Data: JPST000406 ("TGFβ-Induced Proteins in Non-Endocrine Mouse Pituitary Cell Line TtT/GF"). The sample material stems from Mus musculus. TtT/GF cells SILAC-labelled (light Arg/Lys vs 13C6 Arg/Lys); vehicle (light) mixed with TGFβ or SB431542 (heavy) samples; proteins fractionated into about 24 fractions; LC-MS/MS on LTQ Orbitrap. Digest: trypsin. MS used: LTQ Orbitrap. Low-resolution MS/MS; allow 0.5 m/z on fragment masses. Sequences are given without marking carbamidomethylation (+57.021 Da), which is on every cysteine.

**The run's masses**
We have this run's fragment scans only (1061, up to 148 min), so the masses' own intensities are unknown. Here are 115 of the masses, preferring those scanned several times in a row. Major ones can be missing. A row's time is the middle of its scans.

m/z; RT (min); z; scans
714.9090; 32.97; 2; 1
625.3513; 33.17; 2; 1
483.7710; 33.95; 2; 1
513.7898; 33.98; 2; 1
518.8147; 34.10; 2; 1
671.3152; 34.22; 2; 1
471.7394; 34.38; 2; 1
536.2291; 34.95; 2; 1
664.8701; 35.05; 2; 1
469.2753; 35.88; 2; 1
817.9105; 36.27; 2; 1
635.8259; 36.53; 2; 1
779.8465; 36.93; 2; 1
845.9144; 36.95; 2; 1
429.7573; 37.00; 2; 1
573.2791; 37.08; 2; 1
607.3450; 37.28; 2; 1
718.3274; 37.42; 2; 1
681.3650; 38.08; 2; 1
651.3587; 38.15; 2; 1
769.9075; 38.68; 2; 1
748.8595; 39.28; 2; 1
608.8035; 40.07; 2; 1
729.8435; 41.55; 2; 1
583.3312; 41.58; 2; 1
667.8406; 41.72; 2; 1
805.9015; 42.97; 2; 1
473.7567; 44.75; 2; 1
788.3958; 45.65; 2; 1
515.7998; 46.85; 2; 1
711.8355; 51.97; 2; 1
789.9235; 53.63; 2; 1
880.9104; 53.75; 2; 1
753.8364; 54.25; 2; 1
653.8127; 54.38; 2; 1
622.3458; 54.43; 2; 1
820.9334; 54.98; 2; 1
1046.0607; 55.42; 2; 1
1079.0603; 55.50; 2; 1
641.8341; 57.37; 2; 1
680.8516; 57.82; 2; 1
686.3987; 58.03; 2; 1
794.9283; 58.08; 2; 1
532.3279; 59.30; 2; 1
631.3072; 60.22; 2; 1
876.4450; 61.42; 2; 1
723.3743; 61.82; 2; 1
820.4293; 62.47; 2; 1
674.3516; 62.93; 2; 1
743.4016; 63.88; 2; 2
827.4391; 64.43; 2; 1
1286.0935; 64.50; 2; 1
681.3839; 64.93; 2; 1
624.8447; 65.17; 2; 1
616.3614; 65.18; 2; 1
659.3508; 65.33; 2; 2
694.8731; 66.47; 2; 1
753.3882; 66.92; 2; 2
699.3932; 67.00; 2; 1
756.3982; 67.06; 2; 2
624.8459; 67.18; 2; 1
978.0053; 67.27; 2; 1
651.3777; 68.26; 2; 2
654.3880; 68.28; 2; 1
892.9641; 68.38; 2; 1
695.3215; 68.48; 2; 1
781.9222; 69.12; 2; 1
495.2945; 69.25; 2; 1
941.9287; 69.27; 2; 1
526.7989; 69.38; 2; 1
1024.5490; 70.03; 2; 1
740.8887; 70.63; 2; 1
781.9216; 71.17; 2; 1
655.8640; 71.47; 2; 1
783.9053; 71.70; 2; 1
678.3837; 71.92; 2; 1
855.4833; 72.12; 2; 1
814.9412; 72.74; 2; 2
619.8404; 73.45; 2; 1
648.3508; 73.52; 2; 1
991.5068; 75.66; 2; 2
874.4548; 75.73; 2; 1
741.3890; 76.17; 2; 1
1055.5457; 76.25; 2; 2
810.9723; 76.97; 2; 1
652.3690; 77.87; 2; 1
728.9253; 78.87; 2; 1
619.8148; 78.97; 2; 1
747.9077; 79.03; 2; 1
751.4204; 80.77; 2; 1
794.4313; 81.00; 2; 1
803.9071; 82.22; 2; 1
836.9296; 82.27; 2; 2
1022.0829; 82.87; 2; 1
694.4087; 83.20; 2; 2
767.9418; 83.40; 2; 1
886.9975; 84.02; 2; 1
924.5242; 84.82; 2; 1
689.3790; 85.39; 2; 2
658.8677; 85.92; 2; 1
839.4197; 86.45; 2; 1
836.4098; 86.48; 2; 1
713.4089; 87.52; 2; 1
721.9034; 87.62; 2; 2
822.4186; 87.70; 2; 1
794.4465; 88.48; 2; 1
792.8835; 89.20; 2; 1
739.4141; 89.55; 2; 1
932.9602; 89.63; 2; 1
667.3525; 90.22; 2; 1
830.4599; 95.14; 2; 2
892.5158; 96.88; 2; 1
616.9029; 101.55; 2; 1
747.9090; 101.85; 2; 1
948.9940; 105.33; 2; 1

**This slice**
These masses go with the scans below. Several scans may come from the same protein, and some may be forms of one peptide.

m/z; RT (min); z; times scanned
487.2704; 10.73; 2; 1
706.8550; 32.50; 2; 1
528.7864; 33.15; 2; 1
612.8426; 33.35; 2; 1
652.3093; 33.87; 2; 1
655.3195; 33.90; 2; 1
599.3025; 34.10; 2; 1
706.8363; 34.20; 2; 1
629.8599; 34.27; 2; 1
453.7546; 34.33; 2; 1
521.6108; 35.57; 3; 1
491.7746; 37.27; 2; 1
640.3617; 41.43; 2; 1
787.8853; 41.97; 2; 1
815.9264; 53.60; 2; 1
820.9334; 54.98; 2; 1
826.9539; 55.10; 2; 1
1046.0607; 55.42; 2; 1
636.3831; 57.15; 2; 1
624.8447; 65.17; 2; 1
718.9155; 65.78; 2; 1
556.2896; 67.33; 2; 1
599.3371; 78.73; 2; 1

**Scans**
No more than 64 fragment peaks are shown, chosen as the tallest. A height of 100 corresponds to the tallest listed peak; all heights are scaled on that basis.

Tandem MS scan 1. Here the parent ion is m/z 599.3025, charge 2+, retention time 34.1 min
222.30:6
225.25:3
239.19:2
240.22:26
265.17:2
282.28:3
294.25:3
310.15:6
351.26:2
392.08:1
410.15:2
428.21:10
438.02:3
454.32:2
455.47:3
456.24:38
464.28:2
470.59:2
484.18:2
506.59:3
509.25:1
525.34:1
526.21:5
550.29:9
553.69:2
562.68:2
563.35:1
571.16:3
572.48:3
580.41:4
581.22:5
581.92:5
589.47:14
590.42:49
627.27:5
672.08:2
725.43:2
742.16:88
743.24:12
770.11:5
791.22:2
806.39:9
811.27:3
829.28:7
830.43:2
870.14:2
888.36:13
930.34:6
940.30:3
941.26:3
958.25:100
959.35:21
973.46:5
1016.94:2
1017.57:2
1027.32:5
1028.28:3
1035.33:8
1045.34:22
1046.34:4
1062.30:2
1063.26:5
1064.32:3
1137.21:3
Assignments: 240.22: y2; 456.24: y4; 571.16: y5; 888.36: y8; 1035.33: y9; 310.15: b2; 627.27: b5; 742.16: b6; 829.28: b7; 958.25: b8; 1045.34: b9; 811.27: b7-18; 940.30: b8-18; 941.26: b8-17; 1027.32: b9-18; 282.28: a2; 930.34: a8; 590.42: p-18^2; 743.24: b6 iso1; 830.43: b7 iso1; 959.35: b8 iso1; 1046.34: b9 iso1
Match: R[+6.0201]FPGYDSESK[+6.0201] [firm]
Source protein: Large ribosomal subunit protein uL18 (Rpl5, P47962)

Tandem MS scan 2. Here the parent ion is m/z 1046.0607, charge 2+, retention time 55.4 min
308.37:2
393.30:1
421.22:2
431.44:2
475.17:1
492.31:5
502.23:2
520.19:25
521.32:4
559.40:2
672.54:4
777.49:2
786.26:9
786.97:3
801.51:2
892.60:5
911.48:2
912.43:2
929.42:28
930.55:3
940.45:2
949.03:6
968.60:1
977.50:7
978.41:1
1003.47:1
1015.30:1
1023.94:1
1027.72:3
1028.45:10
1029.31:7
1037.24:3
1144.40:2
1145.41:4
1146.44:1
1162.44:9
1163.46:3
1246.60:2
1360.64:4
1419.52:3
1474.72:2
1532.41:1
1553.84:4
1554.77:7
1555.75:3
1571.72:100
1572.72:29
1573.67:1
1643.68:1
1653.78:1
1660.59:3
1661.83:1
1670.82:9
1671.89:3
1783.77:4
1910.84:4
Assignments: 559.40: y4; 801.51: y6; 929.42: y7; 1246.60: y10; 1360.64: y11; 1571.72: y13; 786.26: y13^2; 1670.82: y14; 1783.77: y15; 892.60: y15^2; 949.03: y16^2; 977.50: y17^2; 421.22: b4; 520.19: b5; 1162.44: b11; 1419.52: b13; 1660.59: b15; 1910.84: b17; 912.43: y7-17; 1553.84: y13-18; 1554.77: y13-17; 502.23: b5-18; 1144.40: b11-18; 1643.68: b15-17; 492.31: a5; 521.32: b5 iso1; 930.55: y7 iso1; 1163.46: b11 iso1; 1555.75: y13-17 iso1; 1572.72: y13 iso1; 1671.89: y14 iso1
Match: HGLLVPNNTTDQELQHIR[+6.0201] [firm]
Source protein: Eukaryotic translation initiation factor 6 (Eif6, O55135)

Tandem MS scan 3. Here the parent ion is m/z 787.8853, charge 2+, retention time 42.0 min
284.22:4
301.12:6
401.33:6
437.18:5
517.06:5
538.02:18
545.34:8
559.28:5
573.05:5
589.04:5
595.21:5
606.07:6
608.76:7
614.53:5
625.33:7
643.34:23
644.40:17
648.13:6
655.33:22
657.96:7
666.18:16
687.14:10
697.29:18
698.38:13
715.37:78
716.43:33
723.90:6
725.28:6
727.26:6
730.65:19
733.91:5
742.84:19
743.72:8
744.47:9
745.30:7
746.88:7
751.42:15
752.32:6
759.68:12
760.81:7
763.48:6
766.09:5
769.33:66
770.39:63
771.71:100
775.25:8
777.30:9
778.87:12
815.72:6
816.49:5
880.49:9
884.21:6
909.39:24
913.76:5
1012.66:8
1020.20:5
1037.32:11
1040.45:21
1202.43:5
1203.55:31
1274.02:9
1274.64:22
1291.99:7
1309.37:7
Assignments: 437.18: y4; 909.39: y8; 1040.45: y9; 1203.55: y10; 1274.64: y11; 687.14: y12^2; 730.65: y13^2; 301.12: b3; 666.18: b6; 1037.32: b9; 1309.37: b12; 777.30: y7-17; 648.13: b6-18; 778.87: p-18^2
Match: NSVAYMDQQTGNLK[+6.0201] [firm]
Source protein: Collagen alpha-1(I) chain (Col1a1, P11087)

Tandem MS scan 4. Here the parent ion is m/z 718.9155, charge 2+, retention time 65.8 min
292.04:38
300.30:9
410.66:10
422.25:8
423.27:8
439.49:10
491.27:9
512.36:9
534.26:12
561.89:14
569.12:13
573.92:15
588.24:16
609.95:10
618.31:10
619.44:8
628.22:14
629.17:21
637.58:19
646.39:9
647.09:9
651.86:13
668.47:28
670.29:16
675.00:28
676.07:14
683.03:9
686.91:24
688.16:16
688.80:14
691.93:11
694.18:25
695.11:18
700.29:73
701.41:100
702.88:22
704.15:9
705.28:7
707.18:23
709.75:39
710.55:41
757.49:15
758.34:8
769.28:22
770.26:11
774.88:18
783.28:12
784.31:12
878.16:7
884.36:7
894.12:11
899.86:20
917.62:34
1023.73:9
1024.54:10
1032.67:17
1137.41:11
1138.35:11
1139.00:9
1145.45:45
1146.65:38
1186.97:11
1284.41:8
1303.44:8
Assignments: 300.30: y2; 512.36: y4; 668.47: y6; 783.28: y7; 917.62: y8; 1032.67: y9; 1145.45: y10; 637.58: y11^2; 292.04: b2; 769.28: b6; 1024.54: b9; 1137.41: b10; 709.75: p-18^2; 770.26: b6 iso1; 1146.65: y10 iso1
Match: YQLDK[+6.0201]DGVVLFK[+6.0201] [firm]
Source protein: Protein disulfide-isomerase (P4hb, P09103)

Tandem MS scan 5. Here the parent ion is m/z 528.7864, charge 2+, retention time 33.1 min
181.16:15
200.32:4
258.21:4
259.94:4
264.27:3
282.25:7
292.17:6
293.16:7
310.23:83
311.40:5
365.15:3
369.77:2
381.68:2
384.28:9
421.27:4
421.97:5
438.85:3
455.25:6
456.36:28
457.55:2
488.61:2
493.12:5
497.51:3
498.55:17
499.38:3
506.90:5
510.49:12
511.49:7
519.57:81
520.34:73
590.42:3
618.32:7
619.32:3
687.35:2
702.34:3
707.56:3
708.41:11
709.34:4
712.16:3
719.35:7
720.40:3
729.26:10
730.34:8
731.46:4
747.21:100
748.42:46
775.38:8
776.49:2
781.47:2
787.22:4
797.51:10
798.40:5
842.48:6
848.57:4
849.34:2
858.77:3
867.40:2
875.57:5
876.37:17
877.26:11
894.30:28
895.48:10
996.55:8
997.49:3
Assignments: 181.16: y1; 310.23: y2; 510.49: y4; 797.51: y6; 894.30: y7; 618.32: b5; 747.21: b6; 876.37: b7; 292.17: y2-18; 293.16: y2-17; 421.27: y3-18; 729.26: b6-18; 519.57: p-18^2; 619.32: b5 iso1; 798.40: y6 iso1; 877.26: b7 iso1; 895.48: y7 iso1
Match: R[+6.0201]PTWAEER[+6.0201] [firm]
Source protein: Protein LSM14 homolog A (Lsm14a, Q8K2F8)

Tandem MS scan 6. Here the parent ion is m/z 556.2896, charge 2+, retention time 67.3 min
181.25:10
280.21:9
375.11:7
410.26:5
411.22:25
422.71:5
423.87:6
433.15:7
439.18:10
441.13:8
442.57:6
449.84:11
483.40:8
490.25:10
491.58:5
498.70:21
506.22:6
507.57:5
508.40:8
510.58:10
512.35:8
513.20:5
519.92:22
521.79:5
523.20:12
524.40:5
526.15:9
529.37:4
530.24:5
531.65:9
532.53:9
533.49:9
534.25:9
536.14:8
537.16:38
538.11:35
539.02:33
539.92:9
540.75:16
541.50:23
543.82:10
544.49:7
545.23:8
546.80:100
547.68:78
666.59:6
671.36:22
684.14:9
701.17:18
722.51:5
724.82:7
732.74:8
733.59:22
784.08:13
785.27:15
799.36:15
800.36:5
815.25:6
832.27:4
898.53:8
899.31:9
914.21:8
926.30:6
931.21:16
Assignments: 181.25: y1; 280.21: y2; 411.22: y3; 671.36: y5; 785.27: y6; 899.31: y7; 498.70: y8^2; 441.13: b4; 701.17: b6; 832.27: b7; 931.21: b8; 536.14: b5-18; 537.16: b5-17; 684.14: b6-17; 815.25: b7-17; 914.21: b8-17; 546.80: p-18^2
Match: DPNNLFMVR[+6.0201] [firm]
Source protein: 26S proteasome non-ATPase regulatory subunit 2 (Psmd2, Q8VDM4)

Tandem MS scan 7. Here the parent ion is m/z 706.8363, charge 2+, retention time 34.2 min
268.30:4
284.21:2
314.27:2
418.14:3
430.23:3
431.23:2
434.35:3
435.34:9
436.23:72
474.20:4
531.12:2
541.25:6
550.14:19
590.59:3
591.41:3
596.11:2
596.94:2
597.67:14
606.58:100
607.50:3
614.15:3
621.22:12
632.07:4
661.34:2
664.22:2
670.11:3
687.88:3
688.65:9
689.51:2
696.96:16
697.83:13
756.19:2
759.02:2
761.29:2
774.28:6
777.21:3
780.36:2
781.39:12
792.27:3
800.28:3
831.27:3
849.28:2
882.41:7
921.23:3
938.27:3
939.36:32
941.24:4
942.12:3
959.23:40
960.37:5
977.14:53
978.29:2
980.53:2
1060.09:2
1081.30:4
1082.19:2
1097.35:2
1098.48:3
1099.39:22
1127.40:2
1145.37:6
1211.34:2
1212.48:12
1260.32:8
Assignments: 436.23: y4; 621.22: y6; 781.39: y7; 882.41: y8; 939.36: y9; 1099.39: y10; 550.14: y10^2; 1212.48: y11; 606.58: y11^2; 474.20: b4; 531.12: b5; 632.07: b6; 792.27: b7; 849.28: b8; 977.14: b9; 1145.37: b11; 1260.32: b12; 418.14: y4-18; 921.23: y9-18; 1081.30: y10-18; 597.67: y11-18^2; 614.15: b6-18; 774.28: b7-18; 831.27: b8-18; 959.23: b9-18; 1127.40: b11-18; 978.29: b9 iso1; 1082.19: y10-18 iso1
Match: TVLCGTCGQPADK[+6.0201] [firm]
Source protein: Prelamin-A/C (Lmna, P48678)

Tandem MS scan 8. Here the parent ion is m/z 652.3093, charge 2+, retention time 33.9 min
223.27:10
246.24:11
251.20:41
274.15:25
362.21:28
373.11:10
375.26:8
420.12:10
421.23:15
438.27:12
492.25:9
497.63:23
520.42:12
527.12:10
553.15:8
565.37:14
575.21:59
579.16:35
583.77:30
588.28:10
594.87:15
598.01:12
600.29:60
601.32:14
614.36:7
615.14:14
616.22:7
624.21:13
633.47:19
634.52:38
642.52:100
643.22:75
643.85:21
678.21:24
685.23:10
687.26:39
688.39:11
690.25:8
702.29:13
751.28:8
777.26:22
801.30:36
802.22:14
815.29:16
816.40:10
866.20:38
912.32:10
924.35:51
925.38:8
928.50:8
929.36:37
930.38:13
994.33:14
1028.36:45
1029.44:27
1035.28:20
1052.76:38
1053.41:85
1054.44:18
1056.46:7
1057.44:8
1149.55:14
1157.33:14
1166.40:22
Assignments: 438.27: y3; 553.15: y4; 690.25: y5; 777.26: y6; 924.35: y7; 1053.41: y8; 1166.40: y9; 583.77: y9^2; 251.20: b2; 527.12: b4; 614.36: b5; 751.28: b6; 866.20: b7; 994.33: b8; 1157.33: b9; 579.16: b9^2; 420.12: y3-18; 421.23: y3-17; 1149.55: y9-17; 362.21: b3-18; 223.27: a2; 643.22: p-18^2; 925.38: y7 iso1; 1054.44: y8 iso1
Match: HLEFSHDQYK [firm]
Source protein: N-acetylneuraminate-9-phosphate synthase (Nans, Q99J77)

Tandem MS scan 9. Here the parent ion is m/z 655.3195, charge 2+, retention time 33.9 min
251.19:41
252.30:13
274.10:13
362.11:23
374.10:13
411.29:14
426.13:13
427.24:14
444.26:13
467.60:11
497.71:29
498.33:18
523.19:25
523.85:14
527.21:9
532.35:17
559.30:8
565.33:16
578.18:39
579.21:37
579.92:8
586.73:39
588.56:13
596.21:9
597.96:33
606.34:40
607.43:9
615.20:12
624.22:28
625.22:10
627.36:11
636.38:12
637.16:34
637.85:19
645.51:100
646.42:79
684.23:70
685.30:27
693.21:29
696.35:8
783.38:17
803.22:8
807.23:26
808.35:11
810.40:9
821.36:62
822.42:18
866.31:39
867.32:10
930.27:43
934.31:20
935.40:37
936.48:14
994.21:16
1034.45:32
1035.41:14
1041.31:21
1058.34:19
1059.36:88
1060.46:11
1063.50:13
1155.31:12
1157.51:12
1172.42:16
Against scan 8, this peptide measures about 6.02 Da heavier. Recurring here: that scan's b2, b4, b7, b8 and b9. Moved by the same mass: that scan's y3 to 444.26, y4 to 559.30, y5 to 696.35, y6 to 783.38, y7 to 930.27.
Assignments: 444.26: y3; 559.30: y4; 696.35: y5; 783.38: y6; 930.27: y7; 1059.36: y8; 1172.42: y9; 586.73: y9^2; 251.19: b2; 527.21: b4; 866.31: b7; 994.21: b8; 1157.51: b9; 426.13: y3-18; 427.24: y3-17; 362.11: b3-18; 596.21: b5-18; 867.32: b7 iso1; 1060.46: y8 iso1
Match: HLEFSHDQYK[+6.0201] [firm]
Source protein: N-acetylneuraminate-9-phosphate synthase (Nans, Q99J77)

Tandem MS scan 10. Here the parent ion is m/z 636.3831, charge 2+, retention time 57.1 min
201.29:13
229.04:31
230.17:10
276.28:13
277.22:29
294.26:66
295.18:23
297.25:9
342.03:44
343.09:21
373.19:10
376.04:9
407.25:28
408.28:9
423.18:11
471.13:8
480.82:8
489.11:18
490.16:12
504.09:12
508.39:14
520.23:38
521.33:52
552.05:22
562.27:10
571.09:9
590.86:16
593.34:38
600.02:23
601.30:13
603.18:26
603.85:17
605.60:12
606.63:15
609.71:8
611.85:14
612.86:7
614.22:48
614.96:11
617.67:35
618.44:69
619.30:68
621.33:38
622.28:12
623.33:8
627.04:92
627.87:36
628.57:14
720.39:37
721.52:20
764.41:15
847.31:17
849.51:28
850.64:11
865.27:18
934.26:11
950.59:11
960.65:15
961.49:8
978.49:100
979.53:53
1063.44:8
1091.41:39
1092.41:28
Assignments: 294.26: y2; 407.25: y3; 508.39: y4; 621.33: y5; 720.39: y6; 849.51: y7; 978.49: y8; 423.18: b3; 552.05: b4; 764.41: b6; 865.27: b7; 1091.41: b9; 847.31: b7-18; 1063.44: a9; 277.22: y2-17 or b2-17; 627.04: p-18^2; 408.28: y3 iso1; 622.28: y5 iso1; 721.52: y6 iso1; 850.64: y7 iso1; 979.53: y8 iso1; 1092.41: b9 iso1
Match: MR[+6.0201]EEVITLIR[+6.0201] [firm]
Source protein: Ras GTPase-activating-like protein IQGAP1 (Iqgap1, Q9JKF1)

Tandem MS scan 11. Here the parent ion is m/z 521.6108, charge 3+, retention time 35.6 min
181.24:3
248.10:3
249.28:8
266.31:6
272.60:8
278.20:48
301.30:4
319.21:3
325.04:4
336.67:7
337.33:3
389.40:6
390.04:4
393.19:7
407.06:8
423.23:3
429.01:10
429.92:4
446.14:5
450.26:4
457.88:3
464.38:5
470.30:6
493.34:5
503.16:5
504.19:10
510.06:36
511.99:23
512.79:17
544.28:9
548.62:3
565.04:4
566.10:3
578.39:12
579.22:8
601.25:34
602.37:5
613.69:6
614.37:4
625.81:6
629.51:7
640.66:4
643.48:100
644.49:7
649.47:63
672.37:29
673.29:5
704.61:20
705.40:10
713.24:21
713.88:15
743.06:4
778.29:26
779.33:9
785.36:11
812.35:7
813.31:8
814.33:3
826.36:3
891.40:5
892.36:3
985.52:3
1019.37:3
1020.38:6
Assignments: 181.24: y1; 278.20: y2; 544.28: y4; 272.60: y4^2; 601.25: y5; 672.37: y6; 785.36: y7; 393.19: y7^2; 457.88: y8^2; 985.52: y9; 493.34: y9^2; 713.24: y13^2; 266.31: b2; 450.26: b4; 578.39: b5; 778.29: b7; 891.40: b8; 1019.37: b10; 510.06: b10^2; 643.48: b12^2; 704.61: y13-18^2; 248.10: b2-18; 319.21: b3-18; 649.47: y12^2 or b6; 602.37: y5 iso1; 673.29: y6 iso1; 779.33: b7 iso1; 892.36: b8 iso1
Match: HQALQAEIAGHEPR[+6.0201] [firm]
Source protein: Spectrin alpha chain, non-erythrocytic 1 (Sptan1, P16546)

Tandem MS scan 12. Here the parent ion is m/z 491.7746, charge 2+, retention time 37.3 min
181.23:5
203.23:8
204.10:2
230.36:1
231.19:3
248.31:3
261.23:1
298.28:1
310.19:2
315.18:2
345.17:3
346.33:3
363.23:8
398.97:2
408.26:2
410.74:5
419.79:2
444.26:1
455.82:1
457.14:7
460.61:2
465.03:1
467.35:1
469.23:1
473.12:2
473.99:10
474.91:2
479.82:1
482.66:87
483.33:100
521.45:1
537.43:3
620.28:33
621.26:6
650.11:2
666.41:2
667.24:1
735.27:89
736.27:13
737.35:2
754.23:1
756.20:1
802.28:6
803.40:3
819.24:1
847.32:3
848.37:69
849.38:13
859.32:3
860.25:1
Assignments: 181.23: y1; 457.14: y3; 620.28: y4; 735.27: y5; 848.37: y6; 248.31: b2; 363.23: b3; 802.28: b6; 231.19: b2-17; 345.17: b3-18; 482.66: p-18^2; 621.26: y4 iso1; 736.27: y5 iso1; 803.40: b6 iso1; 849.38: y6 iso1
Match: K[+6.0201]IDYFER[+6.0201] [firm]
Source protein: Eukaryotic translation initiation factor 3 subunit A (Eif3a, P23116)

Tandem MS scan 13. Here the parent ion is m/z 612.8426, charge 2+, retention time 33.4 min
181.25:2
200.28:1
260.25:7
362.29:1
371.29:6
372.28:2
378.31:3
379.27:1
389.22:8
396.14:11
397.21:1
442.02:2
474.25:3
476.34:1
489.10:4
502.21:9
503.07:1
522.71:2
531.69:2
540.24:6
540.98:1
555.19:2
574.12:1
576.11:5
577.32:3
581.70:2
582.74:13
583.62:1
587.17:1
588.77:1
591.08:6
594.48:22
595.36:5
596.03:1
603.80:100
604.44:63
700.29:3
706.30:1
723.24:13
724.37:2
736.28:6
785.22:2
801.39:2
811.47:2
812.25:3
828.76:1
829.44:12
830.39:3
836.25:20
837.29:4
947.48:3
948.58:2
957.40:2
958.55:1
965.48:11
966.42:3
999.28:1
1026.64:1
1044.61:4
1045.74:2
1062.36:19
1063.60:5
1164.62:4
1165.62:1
Assignments: 181.25: y1; 396.14: y3; 723.24: y6; 836.25: y7; 965.48: y8; 1062.36: y9; 260.25: b2; 389.22: b3; 502.21: b4; 700.29: b6; 829.44: b7; 378.31: y3-18; 947.48: y8-18; 371.29: b3-18; 811.47: b7-18; 812.25: b7-17; 801.39: a7; 603.80: p-18^2; 397.21: y3 iso1; 503.07: b4 iso1; 724.37: y6 iso1; 830.39: b7 iso1; 837.29: y7 iso1; 948.58: y8-18 iso1; 966.42: y8 iso1
Match: R[+6.0201]PEIPTEQSR[+6.0201] [firm]
Source protein: ER membrane protein complex subunit 1 (Emc1, Q8C7X2)

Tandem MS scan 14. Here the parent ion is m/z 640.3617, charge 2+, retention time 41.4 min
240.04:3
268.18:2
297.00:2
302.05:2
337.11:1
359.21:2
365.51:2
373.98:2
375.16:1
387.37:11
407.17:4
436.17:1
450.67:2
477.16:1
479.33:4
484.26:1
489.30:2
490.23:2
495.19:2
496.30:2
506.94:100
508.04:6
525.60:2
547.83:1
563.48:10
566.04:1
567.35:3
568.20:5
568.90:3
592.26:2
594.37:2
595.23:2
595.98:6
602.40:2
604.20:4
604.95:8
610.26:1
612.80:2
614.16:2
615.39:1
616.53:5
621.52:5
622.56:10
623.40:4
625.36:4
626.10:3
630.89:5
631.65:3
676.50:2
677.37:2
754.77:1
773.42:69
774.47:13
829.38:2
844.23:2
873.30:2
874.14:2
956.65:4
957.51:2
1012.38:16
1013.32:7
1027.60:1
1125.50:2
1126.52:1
Assignments: 407.17: y3; 773.42: y7; 387.37: y7^2; 844.23: y8; 1012.38: y10; 1125.50: y11; 563.48: y11^2; 604.20: b7; 873.30: b10; 489.30: b6-18; 240.04: a3; 506.94: y10^2 or b6; 774.47: y7 iso1; 1013.32: y10 iso1; 1126.52: y11 iso1
Match: GPLPAAPPTAPER[+6.0201] [firm]
Source protein: Reticulon-4 (Rtn4, Q99P72)

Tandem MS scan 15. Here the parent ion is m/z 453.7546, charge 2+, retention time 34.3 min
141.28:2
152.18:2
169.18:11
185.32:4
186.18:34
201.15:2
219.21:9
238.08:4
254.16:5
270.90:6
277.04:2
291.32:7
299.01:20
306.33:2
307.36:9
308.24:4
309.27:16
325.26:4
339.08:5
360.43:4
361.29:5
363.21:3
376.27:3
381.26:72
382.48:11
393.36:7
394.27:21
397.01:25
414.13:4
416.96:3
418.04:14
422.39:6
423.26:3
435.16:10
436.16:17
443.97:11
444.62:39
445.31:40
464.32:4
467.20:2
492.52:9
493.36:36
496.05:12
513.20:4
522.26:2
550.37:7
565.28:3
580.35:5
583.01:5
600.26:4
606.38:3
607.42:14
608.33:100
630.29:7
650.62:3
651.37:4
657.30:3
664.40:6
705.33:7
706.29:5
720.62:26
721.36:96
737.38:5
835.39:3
Assignments: 307.36: y3; 394.27: y4; 493.36: y5; 608.33: y6; 721.36: y7; 835.39: y8; 186.18: b2; 299.01: b3; 414.13: b4; 513.20: b5; 600.26: b6; 657.30: b7; 376.27: y4-18; 169.18: b2-17; 737.38: b8-17; 444.62: p-18^2
Match: ANIDVSGPK[+6.0201] [firm]
Source protein: AHNAK nucleoprotein (Ahnak, E9Q616)

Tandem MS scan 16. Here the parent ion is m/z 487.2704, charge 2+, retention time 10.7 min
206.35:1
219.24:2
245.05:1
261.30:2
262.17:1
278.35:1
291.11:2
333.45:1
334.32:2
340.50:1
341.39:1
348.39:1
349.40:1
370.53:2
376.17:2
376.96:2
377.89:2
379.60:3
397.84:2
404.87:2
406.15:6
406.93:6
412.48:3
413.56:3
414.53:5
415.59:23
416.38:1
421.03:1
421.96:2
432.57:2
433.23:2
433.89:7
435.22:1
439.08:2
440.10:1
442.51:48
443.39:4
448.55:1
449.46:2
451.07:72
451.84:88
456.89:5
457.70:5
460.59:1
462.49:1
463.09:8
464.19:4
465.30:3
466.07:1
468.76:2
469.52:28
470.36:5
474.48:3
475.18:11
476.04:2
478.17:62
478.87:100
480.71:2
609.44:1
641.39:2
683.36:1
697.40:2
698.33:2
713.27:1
Assignments: 478.17: p-18^2
Match: YPSFTLNK[+4.0251] [good]
Source protein: NACHT, LRR and PYD domains-containing protein 4F (Nlrp4f, Q66X05)

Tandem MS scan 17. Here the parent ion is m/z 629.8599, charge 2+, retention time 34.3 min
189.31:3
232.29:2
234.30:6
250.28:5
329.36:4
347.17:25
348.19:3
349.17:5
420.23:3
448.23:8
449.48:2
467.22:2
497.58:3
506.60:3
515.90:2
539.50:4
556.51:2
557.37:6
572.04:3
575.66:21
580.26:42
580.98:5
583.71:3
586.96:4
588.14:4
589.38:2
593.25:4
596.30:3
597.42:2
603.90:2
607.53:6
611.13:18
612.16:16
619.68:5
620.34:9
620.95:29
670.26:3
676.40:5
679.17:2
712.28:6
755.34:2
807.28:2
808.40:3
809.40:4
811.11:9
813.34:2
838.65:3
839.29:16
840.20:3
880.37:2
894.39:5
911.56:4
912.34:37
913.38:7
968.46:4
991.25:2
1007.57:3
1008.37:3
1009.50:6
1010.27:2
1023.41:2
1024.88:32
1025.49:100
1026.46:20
Assignments: 250.28: y2; 347.17: y3; 448.23: y4; 676.40: y6; 839.29: y7; 968.46: y8; 1025.49: y9; 580.26: y10^2; 234.30: b2; 420.23: b4; 712.28: b6; 811.11: b7; 912.34: b8; 1009.50: b9; 1007.57: y9-18; 894.39: b8-18; 620.95: p-18^2; 840.20: y7 iso1; 913.38: b8 iso1; 1026.46: y9 iso1
Match: VK[+6.0201]GEYEVTPPK[+6.0201] [firm]
Source protein: AHNAK nucleoprotein (Ahnak, E9Q616)

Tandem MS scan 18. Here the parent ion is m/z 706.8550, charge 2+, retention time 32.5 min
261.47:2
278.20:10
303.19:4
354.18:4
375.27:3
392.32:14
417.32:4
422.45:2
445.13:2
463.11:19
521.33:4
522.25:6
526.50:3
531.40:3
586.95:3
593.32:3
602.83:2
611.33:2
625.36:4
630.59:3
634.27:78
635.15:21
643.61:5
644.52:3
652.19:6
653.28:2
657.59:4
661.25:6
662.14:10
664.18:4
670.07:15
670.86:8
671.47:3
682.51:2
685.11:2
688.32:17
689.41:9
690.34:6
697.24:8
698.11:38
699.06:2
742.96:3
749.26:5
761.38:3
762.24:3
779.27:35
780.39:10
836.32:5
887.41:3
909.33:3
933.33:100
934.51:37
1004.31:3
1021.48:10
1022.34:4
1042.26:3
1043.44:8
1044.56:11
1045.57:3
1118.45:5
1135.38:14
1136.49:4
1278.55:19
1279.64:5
Assignments: 278.20: y2; 392.32: y3; 521.33: y4; 634.27: y5; 749.26: y6; 836.32: y7; 933.33: y8; 531.40: y9^2; 611.33: y10^2; 1278.55: y11; 664.18: b6; 779.27: b7; 1021.48: b9; 1135.38: b10; 1043.44: y9-18; 1044.56: y9-17; 463.11: b4-17; 761.38: b7-18; 762.24: b7-17; 1004.31: b9-17; 1118.45: b10-17; 698.11: p-18^2; 635.15: y5 iso1; 780.39: b7 iso1; 934.51: y8 iso1; 1022.34: b9 iso1; 1045.57: y9-17 iso1; 1136.49: b10 iso1; 1279.64: y11 iso1
Match: K[+6.0201]GCQPSDIENPR[+6.0201] [firm]
Source protein: Integrin beta-1 (Itgb1, P09055)

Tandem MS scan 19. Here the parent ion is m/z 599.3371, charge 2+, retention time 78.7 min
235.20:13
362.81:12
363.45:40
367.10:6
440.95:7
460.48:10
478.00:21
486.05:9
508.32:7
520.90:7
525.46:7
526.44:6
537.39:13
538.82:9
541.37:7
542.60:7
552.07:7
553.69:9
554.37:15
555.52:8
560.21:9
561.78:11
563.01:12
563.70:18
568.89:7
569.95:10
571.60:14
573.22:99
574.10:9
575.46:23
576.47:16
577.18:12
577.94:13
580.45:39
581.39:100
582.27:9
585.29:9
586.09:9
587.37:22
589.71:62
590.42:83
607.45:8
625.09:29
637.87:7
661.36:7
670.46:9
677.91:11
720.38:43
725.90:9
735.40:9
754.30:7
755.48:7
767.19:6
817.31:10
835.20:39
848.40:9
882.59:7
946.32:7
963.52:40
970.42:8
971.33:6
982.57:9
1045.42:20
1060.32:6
Assignments: 363.45: y3; 573.22: y5; 720.38: y6; 848.40: y7; 963.52: y8; 235.20: b2; 478.00: b4; 625.09: b5; 835.20: b7; 1045.42: b9; 946.32: y8-17; 817.31: b7-18; 590.42: p-18^2; 574.10: y5 iso1
Match: FSDQFPLPLK[+6.0201] [firm]
Source protein: Transportin-1 (Tnpo1, Q8BFY9)

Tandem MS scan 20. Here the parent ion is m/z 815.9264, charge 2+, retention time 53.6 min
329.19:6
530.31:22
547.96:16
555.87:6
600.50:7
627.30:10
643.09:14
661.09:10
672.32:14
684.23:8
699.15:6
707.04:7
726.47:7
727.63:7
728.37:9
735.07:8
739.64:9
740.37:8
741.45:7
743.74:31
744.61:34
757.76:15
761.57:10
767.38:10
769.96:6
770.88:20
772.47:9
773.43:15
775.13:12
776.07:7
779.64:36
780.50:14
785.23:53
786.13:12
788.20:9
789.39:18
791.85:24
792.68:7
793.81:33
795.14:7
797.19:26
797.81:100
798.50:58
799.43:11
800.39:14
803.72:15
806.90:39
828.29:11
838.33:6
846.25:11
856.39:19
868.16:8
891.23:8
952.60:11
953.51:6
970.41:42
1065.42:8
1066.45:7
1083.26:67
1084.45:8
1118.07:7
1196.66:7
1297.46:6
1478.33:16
Assignments: 627.30: y6; 728.37: y7; 785.23: y8; 856.39: y9; 970.41: y10; 1083.26: y11; 1196.66: y12; 1297.46: y13; 547.96: b5; 661.09: b6; 775.13: b7; 846.25: b8; 1478.33: b15; 838.33: y9-18; 1065.42: y11-18; 530.31: b5-18; 643.09: b6-18; 828.29: b8-18; 806.90: p-18^2; 776.07: b7 iso1; 786.13: y8 iso1; 1084.45: y11 iso1
Match: VYATILNAGTNTDGSK[+6.0201] [firm]
Source protein: Fatty acid synthase (Fasn, P19096)

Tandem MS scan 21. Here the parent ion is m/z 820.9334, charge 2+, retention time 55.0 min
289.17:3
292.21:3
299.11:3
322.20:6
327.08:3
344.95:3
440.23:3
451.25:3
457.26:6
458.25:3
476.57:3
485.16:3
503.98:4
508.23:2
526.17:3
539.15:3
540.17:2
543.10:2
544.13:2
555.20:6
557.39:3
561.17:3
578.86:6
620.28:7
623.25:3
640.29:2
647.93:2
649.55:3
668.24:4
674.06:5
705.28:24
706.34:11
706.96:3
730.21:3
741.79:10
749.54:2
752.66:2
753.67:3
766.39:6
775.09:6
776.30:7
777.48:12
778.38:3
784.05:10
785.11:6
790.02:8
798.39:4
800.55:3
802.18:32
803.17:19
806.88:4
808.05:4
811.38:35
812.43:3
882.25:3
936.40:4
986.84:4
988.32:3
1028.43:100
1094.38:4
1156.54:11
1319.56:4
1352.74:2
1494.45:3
Assignments: 289.17: y3; 705.28: y7; 1028.43: y10; 1156.54: y11; 578.86: y11^2; 1319.56: y12; 741.79: y13^2; 777.48: y14^2; 485.16: b4; 936.40: b8; 1094.38: b10; 706.34: y7 iso1
Match: SAYYKPLLSAEEAAK [firm]
Source protein: Staphylococcal nuclease domain-containing protein 1 (Snd1, Q78PY7)

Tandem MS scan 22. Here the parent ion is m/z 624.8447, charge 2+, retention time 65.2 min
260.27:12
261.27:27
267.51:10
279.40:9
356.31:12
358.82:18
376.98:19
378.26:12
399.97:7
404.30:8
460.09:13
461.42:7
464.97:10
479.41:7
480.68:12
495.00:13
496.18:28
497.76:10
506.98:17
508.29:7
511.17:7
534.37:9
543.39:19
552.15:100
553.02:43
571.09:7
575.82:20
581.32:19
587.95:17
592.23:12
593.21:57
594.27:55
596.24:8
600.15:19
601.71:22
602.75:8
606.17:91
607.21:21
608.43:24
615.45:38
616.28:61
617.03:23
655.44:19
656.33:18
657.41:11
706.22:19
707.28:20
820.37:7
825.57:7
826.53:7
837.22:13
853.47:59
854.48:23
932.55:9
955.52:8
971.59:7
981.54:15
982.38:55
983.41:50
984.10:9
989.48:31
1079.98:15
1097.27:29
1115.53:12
Assignments: 543.39: y4; 508.29: y8^2; 593.21: b5; 706.22: b6; 853.47: b7; 982.38: b8; 460.09: b4-18; 825.57: a7; 615.45: p-18^2; 854.48: b7 iso1
Match: R[+6.0201]APFDLFENK[+6.0201] [firm]
Source protein: Heat shock protein HSP 90-beta (Hsp90ab1, P11499)

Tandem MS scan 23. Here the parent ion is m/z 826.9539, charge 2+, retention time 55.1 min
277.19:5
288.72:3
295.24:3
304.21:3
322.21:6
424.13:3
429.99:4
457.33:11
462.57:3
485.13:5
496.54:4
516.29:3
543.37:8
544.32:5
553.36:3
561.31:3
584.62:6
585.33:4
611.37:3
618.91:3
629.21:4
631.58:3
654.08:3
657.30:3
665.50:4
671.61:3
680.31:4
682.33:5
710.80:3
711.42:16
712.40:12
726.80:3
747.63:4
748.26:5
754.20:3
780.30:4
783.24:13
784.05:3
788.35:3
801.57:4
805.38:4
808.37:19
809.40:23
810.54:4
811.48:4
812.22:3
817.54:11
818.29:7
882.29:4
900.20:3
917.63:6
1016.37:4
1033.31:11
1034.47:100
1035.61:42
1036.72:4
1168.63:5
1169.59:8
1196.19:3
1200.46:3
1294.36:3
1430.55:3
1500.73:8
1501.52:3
Relative to scan 21, the neutral mass is about 12.04 Da heavier. Recurring here: that scan's b4. Shifted by that mass, divided by the ion's charge: that scan's y11 to 1168.63, y14^2 to 783.24.
Assignments: 295.24: y3; 424.13: y4; 553.36: y5; 711.42: y7; 1034.47: y10; 1168.63: y11; 783.24: y14^2; 322.21: b3; 485.13: b4; 1500.73: b14; 277.19: y3-18; 304.21: b3-18; 457.33: a4; 817.54: p-18^2; 1035.61: y10 iso1
Match: SAYYK[+6.0201]PLLSAEEAAK[+6.0201] [firm]
Source protein: Staphylococcal nuclease domain-containing protein 1 (Snd1, Q78PY7)

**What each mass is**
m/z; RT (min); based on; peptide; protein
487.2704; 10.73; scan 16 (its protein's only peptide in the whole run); YPSFTLNK[+4.0251]; Nlrp4f (rests on one peptide)
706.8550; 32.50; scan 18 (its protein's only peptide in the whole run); K[+6.0201]GCQPSDIENPR[+6.0201]; Itgb1 (rests on one peptide)
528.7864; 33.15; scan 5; R[+6.0201]PTWAEER[+6.0201]; Lsm14a
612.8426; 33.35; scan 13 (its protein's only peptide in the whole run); R[+6.0201]PEIPTEQSR[+6.0201]; Emc1 (rests on one peptide)
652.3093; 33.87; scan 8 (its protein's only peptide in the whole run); HLEFSHDQYK; Nans (rests on one peptide)
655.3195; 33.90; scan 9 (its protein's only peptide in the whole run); HLEFSHDQYK[+6.0201]; Nans (rests on one peptide)
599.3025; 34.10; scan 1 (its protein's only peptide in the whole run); R[+6.0201]FPGYDSESK[+6.0201]; Rpl5 (rests on one peptide)
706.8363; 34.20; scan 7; TVLCGTCGQPADK[+6.0201]; Lmna
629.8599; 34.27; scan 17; VK[+6.0201]GEYEVTPPK[+6.0201]; Ahnak
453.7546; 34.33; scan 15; ANIDVSGPK[+6.0201]; Ahnak
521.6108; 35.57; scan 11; HQALQAEIAGHEPR[+6.0201]; Sptan1
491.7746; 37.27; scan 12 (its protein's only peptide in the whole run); K[+6.0201]IDYFER[+6.0201]; Eif3a (rests on one peptide)
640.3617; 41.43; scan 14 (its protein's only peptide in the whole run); GPLPAAPPTAPER[+6.0201]; Rtn4 (rests on one peptide)
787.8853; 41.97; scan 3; NSVAYMDQQTGNLK[+6.0201]; Col1a1
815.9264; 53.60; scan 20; VYATILNAGTNTDGSK[+6.0201]; Fasn
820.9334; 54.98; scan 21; SAYYKPLLSAEEAAK; Snd1
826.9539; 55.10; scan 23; SAYYK[+6.0201]PLLSAEEAAK[+6.0201]; Snd1
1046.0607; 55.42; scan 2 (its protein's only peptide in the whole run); HGLLVPNNTTDQELQHIR[+6.0201]; Eif6 (rests on one peptide)
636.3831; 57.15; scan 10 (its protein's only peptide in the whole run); MR[+6.0201]EEVITLIR[+6.0201]; Iqgap1 (rests on one peptide)
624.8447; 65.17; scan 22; R[+6.0201]APFDLFENK[+6.0201]; Hsp90ab1
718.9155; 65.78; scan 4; YQLDK[+6.0201]DGVVLFK[+6.0201]; P4hb
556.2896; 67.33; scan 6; DPNNLFMVR[+6.0201]; Psmd2
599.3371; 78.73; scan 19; FSDQFPLPLK[+6.0201]; Tnpo1

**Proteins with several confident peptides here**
- Scans 15 and 17: 2 peptides of AHNAK nucleoprotein (Ahnak, E9Q616). These scans cover residues 712-722 and 1530-1538 of its 5656 residues.